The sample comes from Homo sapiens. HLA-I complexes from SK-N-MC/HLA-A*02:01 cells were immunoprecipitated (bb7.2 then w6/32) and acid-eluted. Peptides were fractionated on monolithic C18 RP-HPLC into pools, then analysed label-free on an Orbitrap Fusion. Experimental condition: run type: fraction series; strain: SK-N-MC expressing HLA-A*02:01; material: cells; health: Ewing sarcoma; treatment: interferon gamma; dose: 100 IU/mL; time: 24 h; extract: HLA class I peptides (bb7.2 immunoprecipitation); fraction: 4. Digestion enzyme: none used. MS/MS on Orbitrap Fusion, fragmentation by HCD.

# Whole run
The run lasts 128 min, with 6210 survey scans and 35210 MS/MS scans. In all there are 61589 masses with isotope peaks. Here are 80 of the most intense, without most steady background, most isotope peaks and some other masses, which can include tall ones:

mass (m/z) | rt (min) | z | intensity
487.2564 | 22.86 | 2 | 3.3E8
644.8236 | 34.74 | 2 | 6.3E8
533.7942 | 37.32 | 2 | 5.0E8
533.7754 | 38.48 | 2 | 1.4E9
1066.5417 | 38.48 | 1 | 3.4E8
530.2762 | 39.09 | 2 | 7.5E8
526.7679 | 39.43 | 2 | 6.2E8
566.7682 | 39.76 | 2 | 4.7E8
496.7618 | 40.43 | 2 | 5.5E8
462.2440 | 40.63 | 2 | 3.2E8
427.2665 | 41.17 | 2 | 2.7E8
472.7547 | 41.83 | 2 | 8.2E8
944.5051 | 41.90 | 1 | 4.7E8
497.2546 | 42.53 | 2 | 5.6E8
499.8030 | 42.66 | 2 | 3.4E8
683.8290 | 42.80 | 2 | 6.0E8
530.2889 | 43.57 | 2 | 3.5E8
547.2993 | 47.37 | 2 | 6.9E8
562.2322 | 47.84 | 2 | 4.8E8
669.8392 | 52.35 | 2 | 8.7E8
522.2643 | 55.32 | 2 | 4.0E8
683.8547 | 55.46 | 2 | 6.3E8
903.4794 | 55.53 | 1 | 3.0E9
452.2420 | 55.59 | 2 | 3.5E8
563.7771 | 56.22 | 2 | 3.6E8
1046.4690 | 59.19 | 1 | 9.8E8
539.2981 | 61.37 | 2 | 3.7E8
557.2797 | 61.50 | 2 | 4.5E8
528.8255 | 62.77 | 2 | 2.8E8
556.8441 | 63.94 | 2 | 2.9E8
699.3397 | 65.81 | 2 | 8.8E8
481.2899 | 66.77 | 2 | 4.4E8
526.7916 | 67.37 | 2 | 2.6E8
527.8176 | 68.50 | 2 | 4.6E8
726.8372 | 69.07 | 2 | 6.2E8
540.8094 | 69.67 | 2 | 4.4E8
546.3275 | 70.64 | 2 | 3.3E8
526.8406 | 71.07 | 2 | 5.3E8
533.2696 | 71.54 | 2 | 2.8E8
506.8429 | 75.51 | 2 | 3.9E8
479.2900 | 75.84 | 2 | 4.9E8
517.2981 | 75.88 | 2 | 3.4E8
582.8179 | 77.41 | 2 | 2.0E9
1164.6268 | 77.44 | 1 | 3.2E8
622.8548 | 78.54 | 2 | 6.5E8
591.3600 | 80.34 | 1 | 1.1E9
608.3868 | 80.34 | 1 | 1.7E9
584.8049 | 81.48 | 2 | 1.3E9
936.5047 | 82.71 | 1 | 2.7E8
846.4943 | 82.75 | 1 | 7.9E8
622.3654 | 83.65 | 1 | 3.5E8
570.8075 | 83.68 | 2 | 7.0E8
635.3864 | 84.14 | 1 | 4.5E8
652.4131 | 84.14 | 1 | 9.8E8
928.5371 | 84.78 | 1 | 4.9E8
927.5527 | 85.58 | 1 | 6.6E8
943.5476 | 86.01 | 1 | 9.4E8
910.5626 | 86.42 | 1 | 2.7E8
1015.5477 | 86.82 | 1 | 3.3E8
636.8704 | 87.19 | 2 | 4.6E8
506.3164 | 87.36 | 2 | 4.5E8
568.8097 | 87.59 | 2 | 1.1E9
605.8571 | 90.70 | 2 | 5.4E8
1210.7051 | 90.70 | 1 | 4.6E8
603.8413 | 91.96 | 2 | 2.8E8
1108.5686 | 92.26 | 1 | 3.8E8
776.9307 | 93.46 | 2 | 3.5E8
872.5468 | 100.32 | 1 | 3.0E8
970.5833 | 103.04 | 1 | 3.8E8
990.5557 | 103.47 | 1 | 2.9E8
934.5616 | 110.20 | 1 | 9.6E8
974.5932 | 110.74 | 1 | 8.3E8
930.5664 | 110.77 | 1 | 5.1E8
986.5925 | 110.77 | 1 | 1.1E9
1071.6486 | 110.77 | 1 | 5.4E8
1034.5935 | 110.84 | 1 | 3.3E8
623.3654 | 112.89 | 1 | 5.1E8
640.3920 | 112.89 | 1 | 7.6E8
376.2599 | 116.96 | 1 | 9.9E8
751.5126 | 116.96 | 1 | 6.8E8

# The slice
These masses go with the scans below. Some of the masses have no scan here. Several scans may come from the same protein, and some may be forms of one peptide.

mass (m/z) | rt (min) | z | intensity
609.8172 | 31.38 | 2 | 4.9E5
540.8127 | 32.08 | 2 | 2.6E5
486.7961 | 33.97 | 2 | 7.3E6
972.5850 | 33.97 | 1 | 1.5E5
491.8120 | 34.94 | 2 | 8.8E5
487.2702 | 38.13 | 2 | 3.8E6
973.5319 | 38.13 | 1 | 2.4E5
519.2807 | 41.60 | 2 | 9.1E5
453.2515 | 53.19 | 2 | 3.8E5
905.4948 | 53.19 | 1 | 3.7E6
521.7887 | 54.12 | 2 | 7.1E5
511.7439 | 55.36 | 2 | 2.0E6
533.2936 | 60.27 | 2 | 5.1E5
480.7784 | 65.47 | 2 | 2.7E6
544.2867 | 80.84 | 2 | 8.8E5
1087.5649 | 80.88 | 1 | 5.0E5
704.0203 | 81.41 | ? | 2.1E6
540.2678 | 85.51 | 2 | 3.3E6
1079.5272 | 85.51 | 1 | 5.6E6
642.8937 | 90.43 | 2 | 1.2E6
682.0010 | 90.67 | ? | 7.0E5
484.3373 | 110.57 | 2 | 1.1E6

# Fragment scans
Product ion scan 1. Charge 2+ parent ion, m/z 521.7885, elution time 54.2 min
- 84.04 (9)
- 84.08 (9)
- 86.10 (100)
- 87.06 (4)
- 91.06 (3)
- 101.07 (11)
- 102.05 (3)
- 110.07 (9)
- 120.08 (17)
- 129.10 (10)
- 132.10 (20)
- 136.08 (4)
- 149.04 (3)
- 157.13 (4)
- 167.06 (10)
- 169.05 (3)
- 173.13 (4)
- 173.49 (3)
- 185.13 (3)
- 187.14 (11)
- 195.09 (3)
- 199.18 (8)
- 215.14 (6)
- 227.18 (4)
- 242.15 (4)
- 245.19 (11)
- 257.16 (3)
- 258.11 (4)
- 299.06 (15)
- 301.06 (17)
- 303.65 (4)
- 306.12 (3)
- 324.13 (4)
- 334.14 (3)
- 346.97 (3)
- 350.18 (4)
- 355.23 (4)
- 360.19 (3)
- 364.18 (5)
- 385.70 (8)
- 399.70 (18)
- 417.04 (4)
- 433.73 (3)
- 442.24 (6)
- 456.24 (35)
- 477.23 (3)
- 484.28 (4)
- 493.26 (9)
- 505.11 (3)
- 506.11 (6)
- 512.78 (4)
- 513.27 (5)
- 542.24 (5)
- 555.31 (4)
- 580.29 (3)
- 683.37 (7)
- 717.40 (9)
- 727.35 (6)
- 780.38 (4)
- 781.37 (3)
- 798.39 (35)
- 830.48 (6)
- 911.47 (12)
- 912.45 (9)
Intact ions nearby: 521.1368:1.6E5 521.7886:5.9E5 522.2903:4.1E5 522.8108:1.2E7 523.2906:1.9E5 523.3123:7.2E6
Sequences that fit:
#1 KQHGEFALL (99%)
From: Flap endonuclease GEN homolog 1 (GEN1, Q17RS7)
Fragment annotation: 84.04 imm. E-H2O, 84.08 imm. K-NH3, 86.10 imm. L/I, 101.07 imm. Q, 102.05 imm. E, 110.07 imm. H, 120.08 imm. F, 132.10 y1, 157.13 int AL-CO, 185.13 int AL, 195.09 int HG, 245.19 y2, 257.16 b2, 306.12 int HGE-H2O, 324.13 int HGE, 334.14 int GEF, 364.18 b6++, 399.70 b7++, 456.24 b8++, 512.78 precursor-H2O++, 513.27 precursor-NH3++, 580.29 b5, 727.35 b6, 780.38 b7-H2O, 781.37 b7-NH3, 798.39 b7, 911.47 b8
Apparently also in the isolation window: LLQEAQNNL (2+), giving 227.18 b2, 355.23 b3, 360.19 y3, 484.28 b4, 555.31 b5, 683.37 b6

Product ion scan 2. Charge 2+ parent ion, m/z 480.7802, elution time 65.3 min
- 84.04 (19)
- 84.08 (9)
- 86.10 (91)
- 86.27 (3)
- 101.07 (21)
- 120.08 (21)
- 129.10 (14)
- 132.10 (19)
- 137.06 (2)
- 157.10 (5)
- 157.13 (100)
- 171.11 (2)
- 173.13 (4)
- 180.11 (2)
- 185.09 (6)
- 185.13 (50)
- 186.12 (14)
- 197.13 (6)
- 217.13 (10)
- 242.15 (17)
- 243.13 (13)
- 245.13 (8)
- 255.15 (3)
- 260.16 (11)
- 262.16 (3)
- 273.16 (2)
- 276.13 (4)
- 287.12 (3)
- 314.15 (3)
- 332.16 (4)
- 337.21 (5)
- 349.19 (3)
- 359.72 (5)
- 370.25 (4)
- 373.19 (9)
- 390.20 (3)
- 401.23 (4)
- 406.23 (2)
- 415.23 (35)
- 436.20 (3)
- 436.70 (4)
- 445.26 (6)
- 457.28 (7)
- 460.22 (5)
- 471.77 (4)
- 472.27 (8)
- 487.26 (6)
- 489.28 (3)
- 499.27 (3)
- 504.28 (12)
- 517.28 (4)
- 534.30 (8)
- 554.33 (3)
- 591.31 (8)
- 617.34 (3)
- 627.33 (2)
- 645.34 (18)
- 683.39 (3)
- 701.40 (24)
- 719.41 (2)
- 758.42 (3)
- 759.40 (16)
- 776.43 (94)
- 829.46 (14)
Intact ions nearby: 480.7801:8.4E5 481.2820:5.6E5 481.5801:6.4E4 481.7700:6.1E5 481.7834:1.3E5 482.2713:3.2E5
Sequences that fit:
#1 ALGKSPFQL (99%)
From: RILP-like protein 2 (RILPL2, Q969X0)
Fragment annotation: 84.04 imm. Q-NH3, 84.08 imm. K-NH3, 86.10 imm. L/I, 101.07 imm. Q, 120.08 imm. F, 132.10 y1, 157.10 int SP-CO, 157.13 a2, 171.11 int LG, 185.09 int SP, 185.13 b2, 186.12 int GK, 217.13 int PF-CO, 242.15 b3, 243.13 y2-NH3, 245.13 int PF, 255.15 int GKS-H2O, 260.16 y2, 273.16 int GKS, 276.13 int FQ, 314.15 int SPF-H2O, 332.16 int SPF, 370.25 b4, 373.19 int PFQ, 390.20 y3-NH3, 406.23 b8-H2O++, 415.23 b8++, 445.26 y8++, 457.28 b5, 460.22 int SPFQ, 471.77 precursor-H2O++, 472.27 precursor-NH3++, 487.26 y4-NH3, 504.28 y4, 554.33 b6, 591.31 y5, 683.39 b7-H2O, 701.40 b7, 719.41 y6, 758.42 y7-H2O, 759.40 y7-NH3, 776.43 y7, 829.46 b8

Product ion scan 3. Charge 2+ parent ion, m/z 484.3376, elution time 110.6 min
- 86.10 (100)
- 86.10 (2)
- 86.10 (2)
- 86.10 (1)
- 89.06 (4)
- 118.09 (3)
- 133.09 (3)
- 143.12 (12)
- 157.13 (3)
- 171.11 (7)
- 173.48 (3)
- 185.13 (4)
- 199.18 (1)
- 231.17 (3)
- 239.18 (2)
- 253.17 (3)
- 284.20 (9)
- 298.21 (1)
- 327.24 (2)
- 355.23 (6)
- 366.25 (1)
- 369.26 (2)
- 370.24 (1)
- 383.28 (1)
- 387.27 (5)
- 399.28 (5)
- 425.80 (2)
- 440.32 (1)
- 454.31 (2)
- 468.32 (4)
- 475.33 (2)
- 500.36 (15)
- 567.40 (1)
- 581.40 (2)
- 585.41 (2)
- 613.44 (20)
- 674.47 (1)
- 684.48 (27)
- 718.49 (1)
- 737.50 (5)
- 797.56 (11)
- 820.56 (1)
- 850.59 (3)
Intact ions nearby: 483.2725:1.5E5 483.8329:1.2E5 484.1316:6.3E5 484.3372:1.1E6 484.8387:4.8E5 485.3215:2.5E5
Sequences that fit:
#1 GILAILRVL (99%)
From: Huntingtin (HTT, P42858)
Fragment annotation: 86.10 imm. L/I, 143.12 a2, 157.13 int LA-CO, 171.11 b2, 185.13 int LA, 231.17 y2, 284.20 b3, 298.21 int ILA, 327.24 a4, 355.23 b4, 369.26 b7++, 370.24 y3-NH3, 383.28 int ILR, 387.27 y3, 399.28 y7++, 440.32 a5, 454.31 int AILR, 468.32 b5, 475.33 precursor-H2O++, 500.36 y4, 581.40 b6, 613.44 y5, 684.48 y6, 737.50 b7, 797.56 y7

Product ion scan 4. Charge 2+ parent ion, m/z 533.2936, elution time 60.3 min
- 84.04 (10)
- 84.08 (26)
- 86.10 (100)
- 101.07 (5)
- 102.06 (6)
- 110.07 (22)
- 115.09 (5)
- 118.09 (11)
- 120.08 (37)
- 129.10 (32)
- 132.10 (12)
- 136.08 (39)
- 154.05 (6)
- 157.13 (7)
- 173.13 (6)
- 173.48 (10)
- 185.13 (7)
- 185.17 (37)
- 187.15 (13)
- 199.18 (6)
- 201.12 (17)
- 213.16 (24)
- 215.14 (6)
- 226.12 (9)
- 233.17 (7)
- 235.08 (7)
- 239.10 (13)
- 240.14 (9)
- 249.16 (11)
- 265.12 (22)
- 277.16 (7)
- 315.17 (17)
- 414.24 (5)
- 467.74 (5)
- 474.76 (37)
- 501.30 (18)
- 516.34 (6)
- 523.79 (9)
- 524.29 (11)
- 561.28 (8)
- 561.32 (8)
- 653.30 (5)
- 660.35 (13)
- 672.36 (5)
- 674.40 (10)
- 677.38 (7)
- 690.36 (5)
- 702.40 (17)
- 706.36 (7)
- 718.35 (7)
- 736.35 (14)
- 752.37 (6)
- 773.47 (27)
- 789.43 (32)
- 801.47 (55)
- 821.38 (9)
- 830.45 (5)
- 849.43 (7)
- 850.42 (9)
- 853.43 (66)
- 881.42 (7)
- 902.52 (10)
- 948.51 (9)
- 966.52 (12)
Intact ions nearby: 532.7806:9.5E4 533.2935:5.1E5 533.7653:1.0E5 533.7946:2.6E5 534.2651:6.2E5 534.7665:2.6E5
Sequences that fit:
#1 VLFREGVM[Oxidation]V (99%)
From: Plectin (PLEC, Q15149)
Fragment annotation: 84.04 imm. E-H2O, 86.10 imm. L/I, 102.06 imm. E, 118.09 y1, 120.08 imm. F, 185.17 a2, 201.12 y2-CH4SO, 213.16 b2, 265.12 y2, 474.76 b8++, 501.30 precursor-CH4SO++, 516.34 b4, 524.29 precursor-H2O++, 674.40 a6, 702.40 b6, 706.36 y6, 773.47 a7, 789.43 y7-CH4SO, 801.47 b7, 853.43 y7, 902.52 y8-CH4SO, 948.51 b8, 966.52 y8

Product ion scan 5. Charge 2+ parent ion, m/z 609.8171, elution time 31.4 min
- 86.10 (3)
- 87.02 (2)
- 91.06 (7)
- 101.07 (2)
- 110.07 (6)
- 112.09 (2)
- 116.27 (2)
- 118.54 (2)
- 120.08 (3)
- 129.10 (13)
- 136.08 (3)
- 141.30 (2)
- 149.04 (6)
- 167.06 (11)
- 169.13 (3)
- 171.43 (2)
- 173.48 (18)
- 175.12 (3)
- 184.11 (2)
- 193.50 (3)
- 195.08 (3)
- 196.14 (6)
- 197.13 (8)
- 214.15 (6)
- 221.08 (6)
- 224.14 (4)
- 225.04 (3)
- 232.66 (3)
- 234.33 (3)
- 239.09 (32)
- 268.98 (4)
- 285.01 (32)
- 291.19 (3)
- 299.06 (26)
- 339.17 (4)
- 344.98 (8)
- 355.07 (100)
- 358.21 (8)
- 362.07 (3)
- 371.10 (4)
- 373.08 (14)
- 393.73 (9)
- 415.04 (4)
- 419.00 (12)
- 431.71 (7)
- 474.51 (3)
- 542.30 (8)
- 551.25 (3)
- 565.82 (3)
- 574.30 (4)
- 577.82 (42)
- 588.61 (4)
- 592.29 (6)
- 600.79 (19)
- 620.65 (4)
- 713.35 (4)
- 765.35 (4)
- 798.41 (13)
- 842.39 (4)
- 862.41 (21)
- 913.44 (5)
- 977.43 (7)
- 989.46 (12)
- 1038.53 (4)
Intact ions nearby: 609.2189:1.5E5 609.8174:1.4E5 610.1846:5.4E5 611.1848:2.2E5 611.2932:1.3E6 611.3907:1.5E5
Sequences that fit: not identified

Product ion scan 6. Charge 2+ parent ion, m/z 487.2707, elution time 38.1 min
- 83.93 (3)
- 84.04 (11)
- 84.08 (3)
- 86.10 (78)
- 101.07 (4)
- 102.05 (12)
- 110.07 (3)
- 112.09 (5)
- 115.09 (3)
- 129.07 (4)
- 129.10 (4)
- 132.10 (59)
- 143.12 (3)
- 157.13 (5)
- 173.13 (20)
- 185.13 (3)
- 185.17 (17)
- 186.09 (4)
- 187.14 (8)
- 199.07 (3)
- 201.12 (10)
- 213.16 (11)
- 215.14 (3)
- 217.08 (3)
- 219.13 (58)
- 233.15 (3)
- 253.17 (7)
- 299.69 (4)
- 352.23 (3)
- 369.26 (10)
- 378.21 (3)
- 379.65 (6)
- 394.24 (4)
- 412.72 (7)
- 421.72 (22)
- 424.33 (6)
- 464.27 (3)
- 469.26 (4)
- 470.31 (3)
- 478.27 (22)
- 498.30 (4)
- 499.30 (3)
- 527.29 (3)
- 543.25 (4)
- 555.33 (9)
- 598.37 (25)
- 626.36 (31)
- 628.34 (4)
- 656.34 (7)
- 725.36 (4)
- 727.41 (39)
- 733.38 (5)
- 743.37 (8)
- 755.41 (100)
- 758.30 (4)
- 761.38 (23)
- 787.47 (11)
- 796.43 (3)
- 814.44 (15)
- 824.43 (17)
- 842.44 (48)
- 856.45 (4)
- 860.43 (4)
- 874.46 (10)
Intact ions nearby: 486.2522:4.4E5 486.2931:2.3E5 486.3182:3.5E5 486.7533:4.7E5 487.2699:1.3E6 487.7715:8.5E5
Sequences that fit:
#1 VLREGAESL (99%)
From: Sestrin-2 (SESN2, P58004)
Fragment annotation: 84.04 imm. E-H2O, 86.10 imm. L/I, 101.07 int GA-CO, 102.05 imm. E, 112.09 imm. R-NH3, 129.07 int GA, 132.10 y1, 185.17 a2, 199.07 int ES-H2O, 201.12 y2-H2O, 213.16 b2, 217.08 int ES, 219.13 y2, 352.23 b3-NH3, 369.26 b3, 378.21 b7++, 412.72 b8-H2O++, 421.72 b8++, 470.31 a4, 478.27 precursor-H2O++, 498.30 b4, 555.33 b5, 598.37 a6, 626.36 b6, 727.41 a7, 743.37 y7-H2O, 755.41 b7, 761.38 y7, 814.44 a8, 824.43 b8-H2O, 842.44 b8, 856.45 y8-H2O, 874.46 y8

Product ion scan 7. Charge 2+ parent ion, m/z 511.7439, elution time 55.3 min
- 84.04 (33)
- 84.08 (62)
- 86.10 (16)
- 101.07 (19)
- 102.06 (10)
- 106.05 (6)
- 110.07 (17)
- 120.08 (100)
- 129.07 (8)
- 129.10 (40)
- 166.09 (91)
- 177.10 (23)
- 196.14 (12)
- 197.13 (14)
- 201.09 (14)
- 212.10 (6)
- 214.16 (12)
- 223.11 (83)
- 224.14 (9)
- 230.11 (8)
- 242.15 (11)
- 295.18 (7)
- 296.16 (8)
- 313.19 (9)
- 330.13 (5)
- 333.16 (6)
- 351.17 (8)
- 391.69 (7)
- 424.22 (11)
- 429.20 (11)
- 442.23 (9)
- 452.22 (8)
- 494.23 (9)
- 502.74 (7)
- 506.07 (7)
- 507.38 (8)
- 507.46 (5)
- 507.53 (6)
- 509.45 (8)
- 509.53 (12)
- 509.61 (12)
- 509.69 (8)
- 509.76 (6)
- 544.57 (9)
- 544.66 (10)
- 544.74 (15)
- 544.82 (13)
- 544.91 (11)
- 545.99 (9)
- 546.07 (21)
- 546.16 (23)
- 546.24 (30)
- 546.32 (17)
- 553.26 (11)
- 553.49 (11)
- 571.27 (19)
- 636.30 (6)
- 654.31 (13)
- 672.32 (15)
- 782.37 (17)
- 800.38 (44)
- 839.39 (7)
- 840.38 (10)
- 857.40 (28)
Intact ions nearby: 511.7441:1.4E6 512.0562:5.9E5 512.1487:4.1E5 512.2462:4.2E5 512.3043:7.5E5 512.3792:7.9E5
Sequences that fit:
#1 QLAEETQGF (99%)
From: Plectin (PLEC, Q15149)
Fragment annotation: 84.04 imm. E-H2O, 86.10 imm. L/I, 101.07 a1, 102.06 imm. E, 120.08 imm. F, 166.09 y1, 201.09 int AE, 212.10 int TQ-H2O, 214.16 a2, 223.11 y2, 224.14 b2-H2O, 230.11 int TQ, 242.15 b2, 295.18 b3-H2O, 296.16 b3-NH3, 313.19 b3, 330.13 int AEE, 333.16 y3-H2O, 351.17 y3, 424.22 b4-H2O, 442.23 b4, 452.22 y4, 502.74 precursor-H2O++, 553.26 b5-H2O, 571.27 b5, 654.31 b6-H2O, 672.32 b6, 782.37 b7-H2O, 800.38 b7, 839.39 b8-H2O, 840.38 b8-NH3, 857.40 b8

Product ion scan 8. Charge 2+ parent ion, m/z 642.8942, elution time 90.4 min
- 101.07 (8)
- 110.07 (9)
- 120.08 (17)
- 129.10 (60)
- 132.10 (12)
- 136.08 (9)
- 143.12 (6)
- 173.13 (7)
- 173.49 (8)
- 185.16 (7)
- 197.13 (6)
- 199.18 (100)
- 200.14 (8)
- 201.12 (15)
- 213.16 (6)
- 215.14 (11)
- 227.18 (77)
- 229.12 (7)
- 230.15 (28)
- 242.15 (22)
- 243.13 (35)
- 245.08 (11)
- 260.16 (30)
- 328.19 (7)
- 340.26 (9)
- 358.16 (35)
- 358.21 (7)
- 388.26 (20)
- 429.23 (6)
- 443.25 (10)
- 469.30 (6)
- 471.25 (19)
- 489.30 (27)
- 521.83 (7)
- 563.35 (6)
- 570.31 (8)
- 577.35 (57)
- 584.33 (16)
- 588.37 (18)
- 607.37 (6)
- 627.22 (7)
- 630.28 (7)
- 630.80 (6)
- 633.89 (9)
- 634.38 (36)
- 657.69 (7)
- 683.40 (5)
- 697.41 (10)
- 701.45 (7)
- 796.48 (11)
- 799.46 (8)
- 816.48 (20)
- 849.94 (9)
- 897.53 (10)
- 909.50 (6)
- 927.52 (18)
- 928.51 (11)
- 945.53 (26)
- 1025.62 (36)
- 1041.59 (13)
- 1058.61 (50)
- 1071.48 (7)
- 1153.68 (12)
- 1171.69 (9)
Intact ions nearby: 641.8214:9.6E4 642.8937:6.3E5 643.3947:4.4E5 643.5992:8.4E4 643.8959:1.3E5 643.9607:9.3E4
Sequences that fit:
#1 ILLEDIVTKQL (99%)
From: Huntingtin (HTT, P42858)
Fragment annotation: 101.07 imm. Q, 132.10 y1, 173.13 int VT-CO, 185.16 int IV-CO, 199.18 a2, 201.12 int VT, 213.16 int IV, 227.18 b2, 229.12 int DI, 230.15 int TK, 242.15 y2-H2O, 243.13 y2-NH3, 245.08 int ED, 260.16 y2, 328.19 int DIV, 340.26 b3, 358.16 int LED, 358.21 int TKQ, 388.26 y3, 429.23 int DIVT, 469.30 b4, 471.25 int LLED, 489.30 y4, 577.35 b10++, 584.33 b5, 588.37 y5, 633.89 precursor-H2O++, 634.38 precursor-NH3++, 697.41 b6, 701.45 y6, 796.48 b7, 799.46 y7-NH3, 816.48 y7, 897.53 b8, 927.52 y8-H2O, 928.51 y8-NH3, 945.53 y8, 1025.62 b9, 1041.59 y9-NH3, 1058.61 y9, 1153.68 b10, 1171.69 y10

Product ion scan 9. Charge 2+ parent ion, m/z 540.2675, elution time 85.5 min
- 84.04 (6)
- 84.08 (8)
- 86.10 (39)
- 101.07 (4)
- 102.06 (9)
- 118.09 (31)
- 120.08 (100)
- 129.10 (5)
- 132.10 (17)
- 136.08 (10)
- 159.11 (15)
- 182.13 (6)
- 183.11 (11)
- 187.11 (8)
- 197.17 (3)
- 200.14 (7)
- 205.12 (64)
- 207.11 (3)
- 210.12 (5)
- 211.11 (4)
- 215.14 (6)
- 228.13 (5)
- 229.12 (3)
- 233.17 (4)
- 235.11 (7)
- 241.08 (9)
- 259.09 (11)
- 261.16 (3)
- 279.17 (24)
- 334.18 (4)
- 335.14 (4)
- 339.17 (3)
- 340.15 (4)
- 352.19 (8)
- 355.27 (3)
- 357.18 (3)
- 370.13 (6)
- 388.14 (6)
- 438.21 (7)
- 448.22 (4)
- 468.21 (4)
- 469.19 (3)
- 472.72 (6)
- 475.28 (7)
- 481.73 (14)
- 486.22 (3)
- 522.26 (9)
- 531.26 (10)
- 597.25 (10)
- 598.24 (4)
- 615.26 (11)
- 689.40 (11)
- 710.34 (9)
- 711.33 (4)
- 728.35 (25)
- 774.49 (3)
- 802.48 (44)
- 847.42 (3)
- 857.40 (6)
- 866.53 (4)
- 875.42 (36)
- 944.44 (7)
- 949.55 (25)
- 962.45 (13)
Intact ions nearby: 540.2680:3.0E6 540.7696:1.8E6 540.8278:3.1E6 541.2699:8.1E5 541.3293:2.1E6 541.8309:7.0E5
Sequences that fit:
#1 QVEEELFSV (99%)
From: Plectin (PLEC, Q15149)
Fragment annotation: 84.04 imm. E-H2O, 86.10 imm. L/I, 101.07 a1, 102.06 imm. E, 118.09 y1, 120.08 imm. F, 187.11 y2-H2O, 200.14 a2, 205.12 y2, 207.11 int FS-CO, 210.12 b2-H2O, 211.11 b2-NH3, 228.13 b2, 229.12 int VE, 233.17 int LF-CO, 235.11 int FS, 241.08 int EE-H2O, 259.09 int EE, 261.16 int LF, 334.18 y3-H2O, 339.17 b3-H2O, 340.15 b3-NH3, 352.19 y3, 357.18 b3, 370.13 int EEE-H2O, 388.14 int EEE, 468.21 b4-H2O, 469.19 b4-NH3, 486.22 b4, 531.26 precursor-H2O++, 597.25 b5-H2O, 598.24 b5-NH3, 615.26 b5, 710.34 b6-H2O, 728.35 b6, 847.42 a7, 857.40 b7-H2O, 875.42 b7, 944.44 b8-H2O, 962.45 b8
Apparently also in the isolation window: KIINGYIFL (2+), giving 132.10 y1, 279.17 y2, 355.27 b3, 689.40 b6, 802.48 b7, 949.55 b8

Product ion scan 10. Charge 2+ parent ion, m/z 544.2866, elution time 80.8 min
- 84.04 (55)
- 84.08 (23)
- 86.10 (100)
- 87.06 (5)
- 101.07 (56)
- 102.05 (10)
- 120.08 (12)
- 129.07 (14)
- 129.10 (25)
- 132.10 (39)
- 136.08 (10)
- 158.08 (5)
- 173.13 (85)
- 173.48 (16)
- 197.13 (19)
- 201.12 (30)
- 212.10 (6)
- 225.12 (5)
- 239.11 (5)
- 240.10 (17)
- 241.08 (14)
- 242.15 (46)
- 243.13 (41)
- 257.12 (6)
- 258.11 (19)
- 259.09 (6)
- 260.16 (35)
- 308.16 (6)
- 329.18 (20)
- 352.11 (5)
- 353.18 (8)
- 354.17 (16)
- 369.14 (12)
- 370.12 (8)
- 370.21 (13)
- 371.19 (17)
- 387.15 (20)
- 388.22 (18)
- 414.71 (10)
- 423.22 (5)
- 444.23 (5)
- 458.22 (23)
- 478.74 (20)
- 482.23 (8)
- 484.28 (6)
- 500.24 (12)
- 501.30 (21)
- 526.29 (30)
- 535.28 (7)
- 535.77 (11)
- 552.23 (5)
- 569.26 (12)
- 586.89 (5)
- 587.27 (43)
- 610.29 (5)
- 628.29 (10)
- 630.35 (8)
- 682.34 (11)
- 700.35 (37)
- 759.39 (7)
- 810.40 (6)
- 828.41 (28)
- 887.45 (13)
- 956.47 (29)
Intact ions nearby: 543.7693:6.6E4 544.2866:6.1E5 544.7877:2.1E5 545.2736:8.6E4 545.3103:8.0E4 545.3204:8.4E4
Sequences that fit:
#1 SIQEELQQL (85%)
#2 EQESIIQQL (15%)
From: Plectin (PLEC, Q15149)
Fragment annotation for the first candidate: 84.04 imm. E-H2O, 86.10 imm. L/I, 101.07 imm. Q, 102.05 imm. E, 132.10 y1, 173.13 a2, 201.12 b2, 240.10 int QE-H2O, 241.08 int EE-H2O, 242.15 y2-H2O, 243.13 y2-NH3, 257.12 int QQ, 258.11 int QE, 259.09 int EE, 260.16 y2, 329.18 b3, 369.14 int QEE-H2O, 370.21 y3-H2O, 371.19 y3-NH3, 387.15 int QEE, 388.22 y3, 458.22 b4, 484.28 y4-NH3, 500.24 int IQEE, 501.30 y4, 535.28 precursor-H2O++, 535.77 precursor-NH3++, 569.26 b5-H2O, 587.27 b5, 630.35 y5, 682.34 b6-H2O, 700.35 b6, 759.39 y6, 810.40 b7-H2O, 828.41 b7, 887.45 y7, 956.47 b8

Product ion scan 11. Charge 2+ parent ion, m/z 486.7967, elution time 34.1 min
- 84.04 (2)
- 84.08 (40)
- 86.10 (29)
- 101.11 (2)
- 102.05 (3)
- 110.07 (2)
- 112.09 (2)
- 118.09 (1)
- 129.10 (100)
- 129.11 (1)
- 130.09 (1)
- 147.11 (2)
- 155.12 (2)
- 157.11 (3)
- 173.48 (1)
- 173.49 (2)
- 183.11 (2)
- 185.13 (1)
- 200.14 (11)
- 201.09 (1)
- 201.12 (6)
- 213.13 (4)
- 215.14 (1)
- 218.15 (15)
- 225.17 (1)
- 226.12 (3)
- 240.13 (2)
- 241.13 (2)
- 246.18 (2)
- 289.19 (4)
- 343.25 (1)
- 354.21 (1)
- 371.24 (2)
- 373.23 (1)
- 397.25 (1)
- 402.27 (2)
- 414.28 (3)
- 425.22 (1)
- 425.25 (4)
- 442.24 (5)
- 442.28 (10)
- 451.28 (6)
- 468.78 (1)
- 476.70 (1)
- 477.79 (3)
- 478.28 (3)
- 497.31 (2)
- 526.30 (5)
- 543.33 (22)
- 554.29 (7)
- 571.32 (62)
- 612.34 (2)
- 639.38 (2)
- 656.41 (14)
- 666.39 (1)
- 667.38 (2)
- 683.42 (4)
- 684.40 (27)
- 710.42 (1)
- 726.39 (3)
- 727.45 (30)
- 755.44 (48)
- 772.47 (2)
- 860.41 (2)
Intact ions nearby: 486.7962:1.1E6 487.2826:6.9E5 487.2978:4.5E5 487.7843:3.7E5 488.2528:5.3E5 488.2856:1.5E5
Sequences that fit:
#1 RTLAEIAKA (99%)
From: Paraspeckle component 1 (PSPC1, Q8WXF1)
Fragment annotation: 84.04 imm. E-H2O, 84.08 imm. K-NH3, 86.10 imm. L/I, 101.11 imm. K, 102.05 imm. E, 112.09 imm. R-NH3, 185.13 int LA, 200.14 y2-H2O, 201.09 int AE, 201.12 y2-NH3, 215.14 int TL, 218.15 y2, 241.13 b2-NH3, 289.19 y3, 343.25 a3, 354.21 b3-NH3, 371.24 b3, 402.27 y4, 414.28 a4, 425.25 b4-NH3, 442.28 b4, 477.79 precursor-H2O++, 478.28 precursor-NH3++, 543.33 a5, 554.29 b5-NH3, 571.32 b5, 656.41 a6, 666.39 b6-H2O, 667.38 b6-NH3, 684.40 b6, 727.45 a7, 755.44 b7

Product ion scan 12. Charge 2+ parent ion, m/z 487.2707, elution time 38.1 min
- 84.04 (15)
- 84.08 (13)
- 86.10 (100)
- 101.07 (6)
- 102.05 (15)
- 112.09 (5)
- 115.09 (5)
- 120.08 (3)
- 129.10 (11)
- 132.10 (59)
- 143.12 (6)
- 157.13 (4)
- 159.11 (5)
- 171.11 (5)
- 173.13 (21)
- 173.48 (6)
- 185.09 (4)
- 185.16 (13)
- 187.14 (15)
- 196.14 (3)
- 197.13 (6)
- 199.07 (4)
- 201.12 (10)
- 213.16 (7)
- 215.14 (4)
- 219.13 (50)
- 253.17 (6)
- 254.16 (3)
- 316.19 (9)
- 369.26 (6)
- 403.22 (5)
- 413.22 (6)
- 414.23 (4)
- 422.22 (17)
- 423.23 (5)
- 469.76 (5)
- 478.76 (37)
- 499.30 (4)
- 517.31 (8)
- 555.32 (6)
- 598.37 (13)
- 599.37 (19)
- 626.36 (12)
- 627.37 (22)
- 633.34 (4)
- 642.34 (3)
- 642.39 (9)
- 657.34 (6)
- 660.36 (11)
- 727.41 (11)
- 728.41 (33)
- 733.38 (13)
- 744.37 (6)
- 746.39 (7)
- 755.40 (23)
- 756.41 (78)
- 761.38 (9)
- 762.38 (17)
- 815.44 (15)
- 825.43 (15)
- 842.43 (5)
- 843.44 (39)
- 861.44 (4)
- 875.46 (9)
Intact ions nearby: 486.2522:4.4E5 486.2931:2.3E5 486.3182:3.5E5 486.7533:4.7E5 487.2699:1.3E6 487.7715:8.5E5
The same precursor as scan 6 and at about the same time. The peaks in common include that scan's b3, b5, b6, b7, b8, y1, y2 and y7.
Sequences that fit:
#1 VLREGAESL (99%)
From: Sestrin-2 (SESN2, P58004)
Fragment annotation: 84.04 imm. E-H2O, 86.10 imm. L/I, 102.05 imm. E, 112.09 imm. R-NH3, 132.10 y1, 185.16 a2, 201.12 y2-H2O, 213.16 b2, 219.13 y2, 369.26 b3, 555.32 b5, 598.37 a6, 626.36 b6, 727.41 a7, 755.40 b7, 761.38 y7, 842.43 b8

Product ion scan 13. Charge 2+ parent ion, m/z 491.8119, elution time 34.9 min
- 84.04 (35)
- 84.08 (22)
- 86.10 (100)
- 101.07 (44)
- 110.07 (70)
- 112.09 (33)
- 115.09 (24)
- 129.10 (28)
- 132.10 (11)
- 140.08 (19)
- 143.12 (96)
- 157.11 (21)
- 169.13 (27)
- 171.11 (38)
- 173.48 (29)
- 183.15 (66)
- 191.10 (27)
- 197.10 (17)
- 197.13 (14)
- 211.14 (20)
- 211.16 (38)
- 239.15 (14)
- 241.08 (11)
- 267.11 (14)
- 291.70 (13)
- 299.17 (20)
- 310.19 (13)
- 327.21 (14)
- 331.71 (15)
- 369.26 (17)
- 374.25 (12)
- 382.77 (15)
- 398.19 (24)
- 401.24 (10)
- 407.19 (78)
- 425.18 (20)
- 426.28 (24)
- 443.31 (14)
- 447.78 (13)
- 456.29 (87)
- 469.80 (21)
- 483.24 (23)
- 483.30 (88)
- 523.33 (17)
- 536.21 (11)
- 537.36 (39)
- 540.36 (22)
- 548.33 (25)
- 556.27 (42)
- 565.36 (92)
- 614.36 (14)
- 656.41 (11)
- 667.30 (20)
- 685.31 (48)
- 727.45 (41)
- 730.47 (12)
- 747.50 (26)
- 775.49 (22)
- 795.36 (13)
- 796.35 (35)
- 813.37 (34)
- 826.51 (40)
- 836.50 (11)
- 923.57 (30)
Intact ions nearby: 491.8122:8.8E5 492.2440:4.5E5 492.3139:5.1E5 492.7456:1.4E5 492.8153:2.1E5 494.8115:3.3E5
Sequences that fit:
#1 RVLGRPITA (99%)
From: Nuclear prelamin A recognition factor (NARF, Q9UHQ1)
Fragment annotation: 86.10 imm. L/I, 112.09 imm. R-NH3, 191.10 y2, 239.15 b2-NH3, 291.70 b5++, 299.17 y6-NH3++, 327.21 int LGR, 331.71 b6-NH3++, 369.26 b3, 401.24 y4, 426.28 b4, 483.30 precursor-NH3++, 565.36 b5-NH3, 614.36 y6, 727.45 y7, 775.49 b7-NH3, 826.51 y8

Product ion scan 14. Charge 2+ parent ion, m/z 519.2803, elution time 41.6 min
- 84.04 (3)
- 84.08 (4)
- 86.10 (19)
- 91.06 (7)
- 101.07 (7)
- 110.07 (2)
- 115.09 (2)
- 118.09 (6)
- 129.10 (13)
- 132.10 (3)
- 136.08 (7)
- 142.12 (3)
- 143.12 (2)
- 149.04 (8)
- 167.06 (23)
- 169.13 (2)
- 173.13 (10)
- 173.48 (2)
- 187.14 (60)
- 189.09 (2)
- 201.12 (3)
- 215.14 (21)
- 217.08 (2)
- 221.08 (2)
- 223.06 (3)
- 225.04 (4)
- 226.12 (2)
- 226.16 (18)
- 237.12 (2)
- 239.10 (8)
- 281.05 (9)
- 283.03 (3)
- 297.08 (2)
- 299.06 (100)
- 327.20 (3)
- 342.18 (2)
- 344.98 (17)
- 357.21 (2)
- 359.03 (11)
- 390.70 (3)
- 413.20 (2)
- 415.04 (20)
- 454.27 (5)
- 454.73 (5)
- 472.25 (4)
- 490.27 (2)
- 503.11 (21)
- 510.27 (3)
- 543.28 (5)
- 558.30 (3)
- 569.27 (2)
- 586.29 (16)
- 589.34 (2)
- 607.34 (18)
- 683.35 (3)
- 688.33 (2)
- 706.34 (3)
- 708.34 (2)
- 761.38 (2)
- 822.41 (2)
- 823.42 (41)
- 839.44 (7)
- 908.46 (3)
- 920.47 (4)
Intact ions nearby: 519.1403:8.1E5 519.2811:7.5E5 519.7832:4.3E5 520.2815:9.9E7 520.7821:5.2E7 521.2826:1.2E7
Sequences that fit:
#1 TISEPKTYV (90%)
From: Tyrosyl-DNA phosphodiesterase 2 (TDP2, O95551)
Fragment annotation: 84.04 imm. E-H2O, 84.08 imm. K-NH3, 86.10 imm. L/I, 118.09 y1, 136.08 imm. Y, 187.14 a2, 215.14 b2, 327.20 int PKT, 413.20 b4-H2O, 490.27 int PKTY, 510.27 precursor-H2O++, 589.34 y5-H2O, 607.34 y5, 823.42 y7, 920.47 b8

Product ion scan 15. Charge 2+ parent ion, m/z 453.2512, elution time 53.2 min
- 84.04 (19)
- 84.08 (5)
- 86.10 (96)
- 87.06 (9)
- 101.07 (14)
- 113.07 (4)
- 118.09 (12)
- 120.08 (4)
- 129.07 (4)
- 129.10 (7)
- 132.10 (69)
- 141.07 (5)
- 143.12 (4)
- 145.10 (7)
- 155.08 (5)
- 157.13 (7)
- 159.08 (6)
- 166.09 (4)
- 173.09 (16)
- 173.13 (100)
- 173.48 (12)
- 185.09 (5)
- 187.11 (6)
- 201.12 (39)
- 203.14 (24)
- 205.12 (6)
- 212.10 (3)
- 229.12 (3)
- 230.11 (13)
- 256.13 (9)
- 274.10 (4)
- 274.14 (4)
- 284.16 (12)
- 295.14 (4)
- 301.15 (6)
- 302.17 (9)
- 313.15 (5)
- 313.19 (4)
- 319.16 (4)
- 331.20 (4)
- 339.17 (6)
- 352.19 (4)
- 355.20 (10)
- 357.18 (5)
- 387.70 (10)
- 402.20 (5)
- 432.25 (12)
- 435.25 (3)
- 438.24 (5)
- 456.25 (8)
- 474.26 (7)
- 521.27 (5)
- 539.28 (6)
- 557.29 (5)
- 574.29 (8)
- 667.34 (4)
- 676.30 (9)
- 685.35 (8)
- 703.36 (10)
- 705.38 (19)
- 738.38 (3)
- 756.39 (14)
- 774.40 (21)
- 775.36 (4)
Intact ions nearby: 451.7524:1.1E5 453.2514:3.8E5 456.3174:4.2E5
Sequences that fit:
#1 SITATTQAL (99%)
From: S-adenosylhomocysteine hydrolase-like protein 1 (AHCYL1, O43865) (or a close relative)
Fragment annotation: 84.04 imm. Q-NH3, 86.10 imm. L/I, 101.07 imm. Q, 132.10 y1, 145.10 int TA-CO, 155.08 int TA-H2O, 173.09 int TA, 173.13 a2, 201.12 b2, 203.14 y2, 212.10 int TQ-H2O, 230.11 int TQ, 256.13 int TAT-H2O, 274.14 int TAT, 284.16 b3-H2O, 301.15 int TQA, 302.17 b3, 313.19 y3-H2O, 331.20 y3, 355.20 b4-H2O, 402.20 int ATTQ, 432.25 y4, 456.25 b5-H2O, 474.26 b5, 557.29 b6-H2O, 685.35 b7-H2O, 703.36 b7, 705.38 y7, 756.39 b8-H2O, 774.40 b8

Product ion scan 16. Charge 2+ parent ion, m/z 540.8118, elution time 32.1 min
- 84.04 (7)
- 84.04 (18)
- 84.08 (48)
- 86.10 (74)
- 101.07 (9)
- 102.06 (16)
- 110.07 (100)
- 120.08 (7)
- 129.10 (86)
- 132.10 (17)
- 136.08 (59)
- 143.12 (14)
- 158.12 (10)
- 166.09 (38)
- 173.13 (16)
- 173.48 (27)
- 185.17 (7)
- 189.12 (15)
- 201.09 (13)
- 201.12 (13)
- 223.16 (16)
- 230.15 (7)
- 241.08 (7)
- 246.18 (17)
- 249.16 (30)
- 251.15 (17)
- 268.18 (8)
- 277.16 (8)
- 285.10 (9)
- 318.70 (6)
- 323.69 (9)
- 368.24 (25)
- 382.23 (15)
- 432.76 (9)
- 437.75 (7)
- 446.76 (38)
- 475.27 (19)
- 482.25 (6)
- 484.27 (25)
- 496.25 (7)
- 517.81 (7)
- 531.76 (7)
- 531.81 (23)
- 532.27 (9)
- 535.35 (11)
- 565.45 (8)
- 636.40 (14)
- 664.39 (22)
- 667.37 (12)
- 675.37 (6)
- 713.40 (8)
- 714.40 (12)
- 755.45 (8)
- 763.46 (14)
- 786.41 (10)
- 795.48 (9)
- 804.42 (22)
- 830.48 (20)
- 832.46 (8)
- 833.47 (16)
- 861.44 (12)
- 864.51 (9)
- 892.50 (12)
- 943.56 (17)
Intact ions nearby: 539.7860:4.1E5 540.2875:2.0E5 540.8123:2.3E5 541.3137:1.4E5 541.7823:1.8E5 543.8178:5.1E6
Sequences that fit:
#1 HLRKEVEGL (99%)
From: RILP-like protein 2 (RILPL2, Q969X0)
Fragment annotation: 84.04 imm. E-H2O, 84.08 imm. K-NH3, 86.10 imm. L/I, 102.06 imm. E, 110.07 imm. H, 132.10 y1, 189.12 y2, 223.16 a2, 251.15 b2, 268.18 b4++, 323.69 b5-H2O++, 382.23 b6++, 437.75 b7-H2O++, 446.76 b7++, 475.27 b8++, 531.81 precursor-H2O++, 535.35 b4, 636.40 a5, 664.39 b5, 763.46 b6, 830.48 y7, 864.51 a7, 892.50 b7, 943.56 y8

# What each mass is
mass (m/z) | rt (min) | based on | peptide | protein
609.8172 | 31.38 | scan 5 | unassigned | -
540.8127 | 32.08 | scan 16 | HLRKEVEGL | RILPL2
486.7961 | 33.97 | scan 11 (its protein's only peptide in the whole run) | RTLAEIAKA | PSPC1 (rests on one peptide)
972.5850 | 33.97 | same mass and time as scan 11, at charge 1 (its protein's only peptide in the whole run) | RTLAEIAKA | PSPC1 (rests on one peptide)
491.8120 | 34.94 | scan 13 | RVLGRPITA | NARF
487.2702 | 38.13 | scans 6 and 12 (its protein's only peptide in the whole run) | VLREGAESL | SESN2 (rests on one peptide)
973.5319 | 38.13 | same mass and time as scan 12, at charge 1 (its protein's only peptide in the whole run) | VLREGAESL | SESN2 (rests on one peptide)
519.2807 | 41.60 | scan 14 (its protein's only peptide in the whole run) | TISEPKTYV | TDP2 (rests on one peptide)
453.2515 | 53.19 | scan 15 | SITATTQAL | AHCYL1 (or a close relative)
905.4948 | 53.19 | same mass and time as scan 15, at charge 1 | SITATTQAL | AHCYL1 (or a close relative)
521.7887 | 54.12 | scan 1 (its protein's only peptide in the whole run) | KQHGEFALL | GEN1 (rests on one peptide)
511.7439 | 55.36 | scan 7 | QLAEETQGF | PLEC
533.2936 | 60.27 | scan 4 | VLFREGVM[Oxidation]V | PLEC
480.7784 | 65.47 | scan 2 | ALGKSPFQL | RILPL2
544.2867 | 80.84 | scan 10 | SIQEELQQL | PLEC
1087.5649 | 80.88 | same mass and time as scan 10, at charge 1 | SIQEELQQL | PLEC
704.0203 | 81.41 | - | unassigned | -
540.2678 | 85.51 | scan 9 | QVEEELFSV | PLEC
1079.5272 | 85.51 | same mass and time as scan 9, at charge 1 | QVEEELFSV | PLEC
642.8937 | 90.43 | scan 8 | ILLEDIVTKQL | HTT
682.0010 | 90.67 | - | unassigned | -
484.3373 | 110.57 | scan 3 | GILAILRVL | HTT

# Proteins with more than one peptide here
- Scans 2 and 16: 2 peptides of RILP-like protein 2 (RILPL2, Q969X0). These scans cover residues 28-36 and 95-103 of its 211 residues.
- Scans 3 and 8: 2 peptides of Huntingtin (HTT, P42858). These scans cover residues 1675-1683 and 1750-1760 of its 3142 residues.
- Scans 4, 7, 9 and 10: 4 peptides of Plectin (PLEC, Q15149). These scans cover residues 18-26, 1554-1562, 2362-2370 and 2493-2501 of its 4684 residues.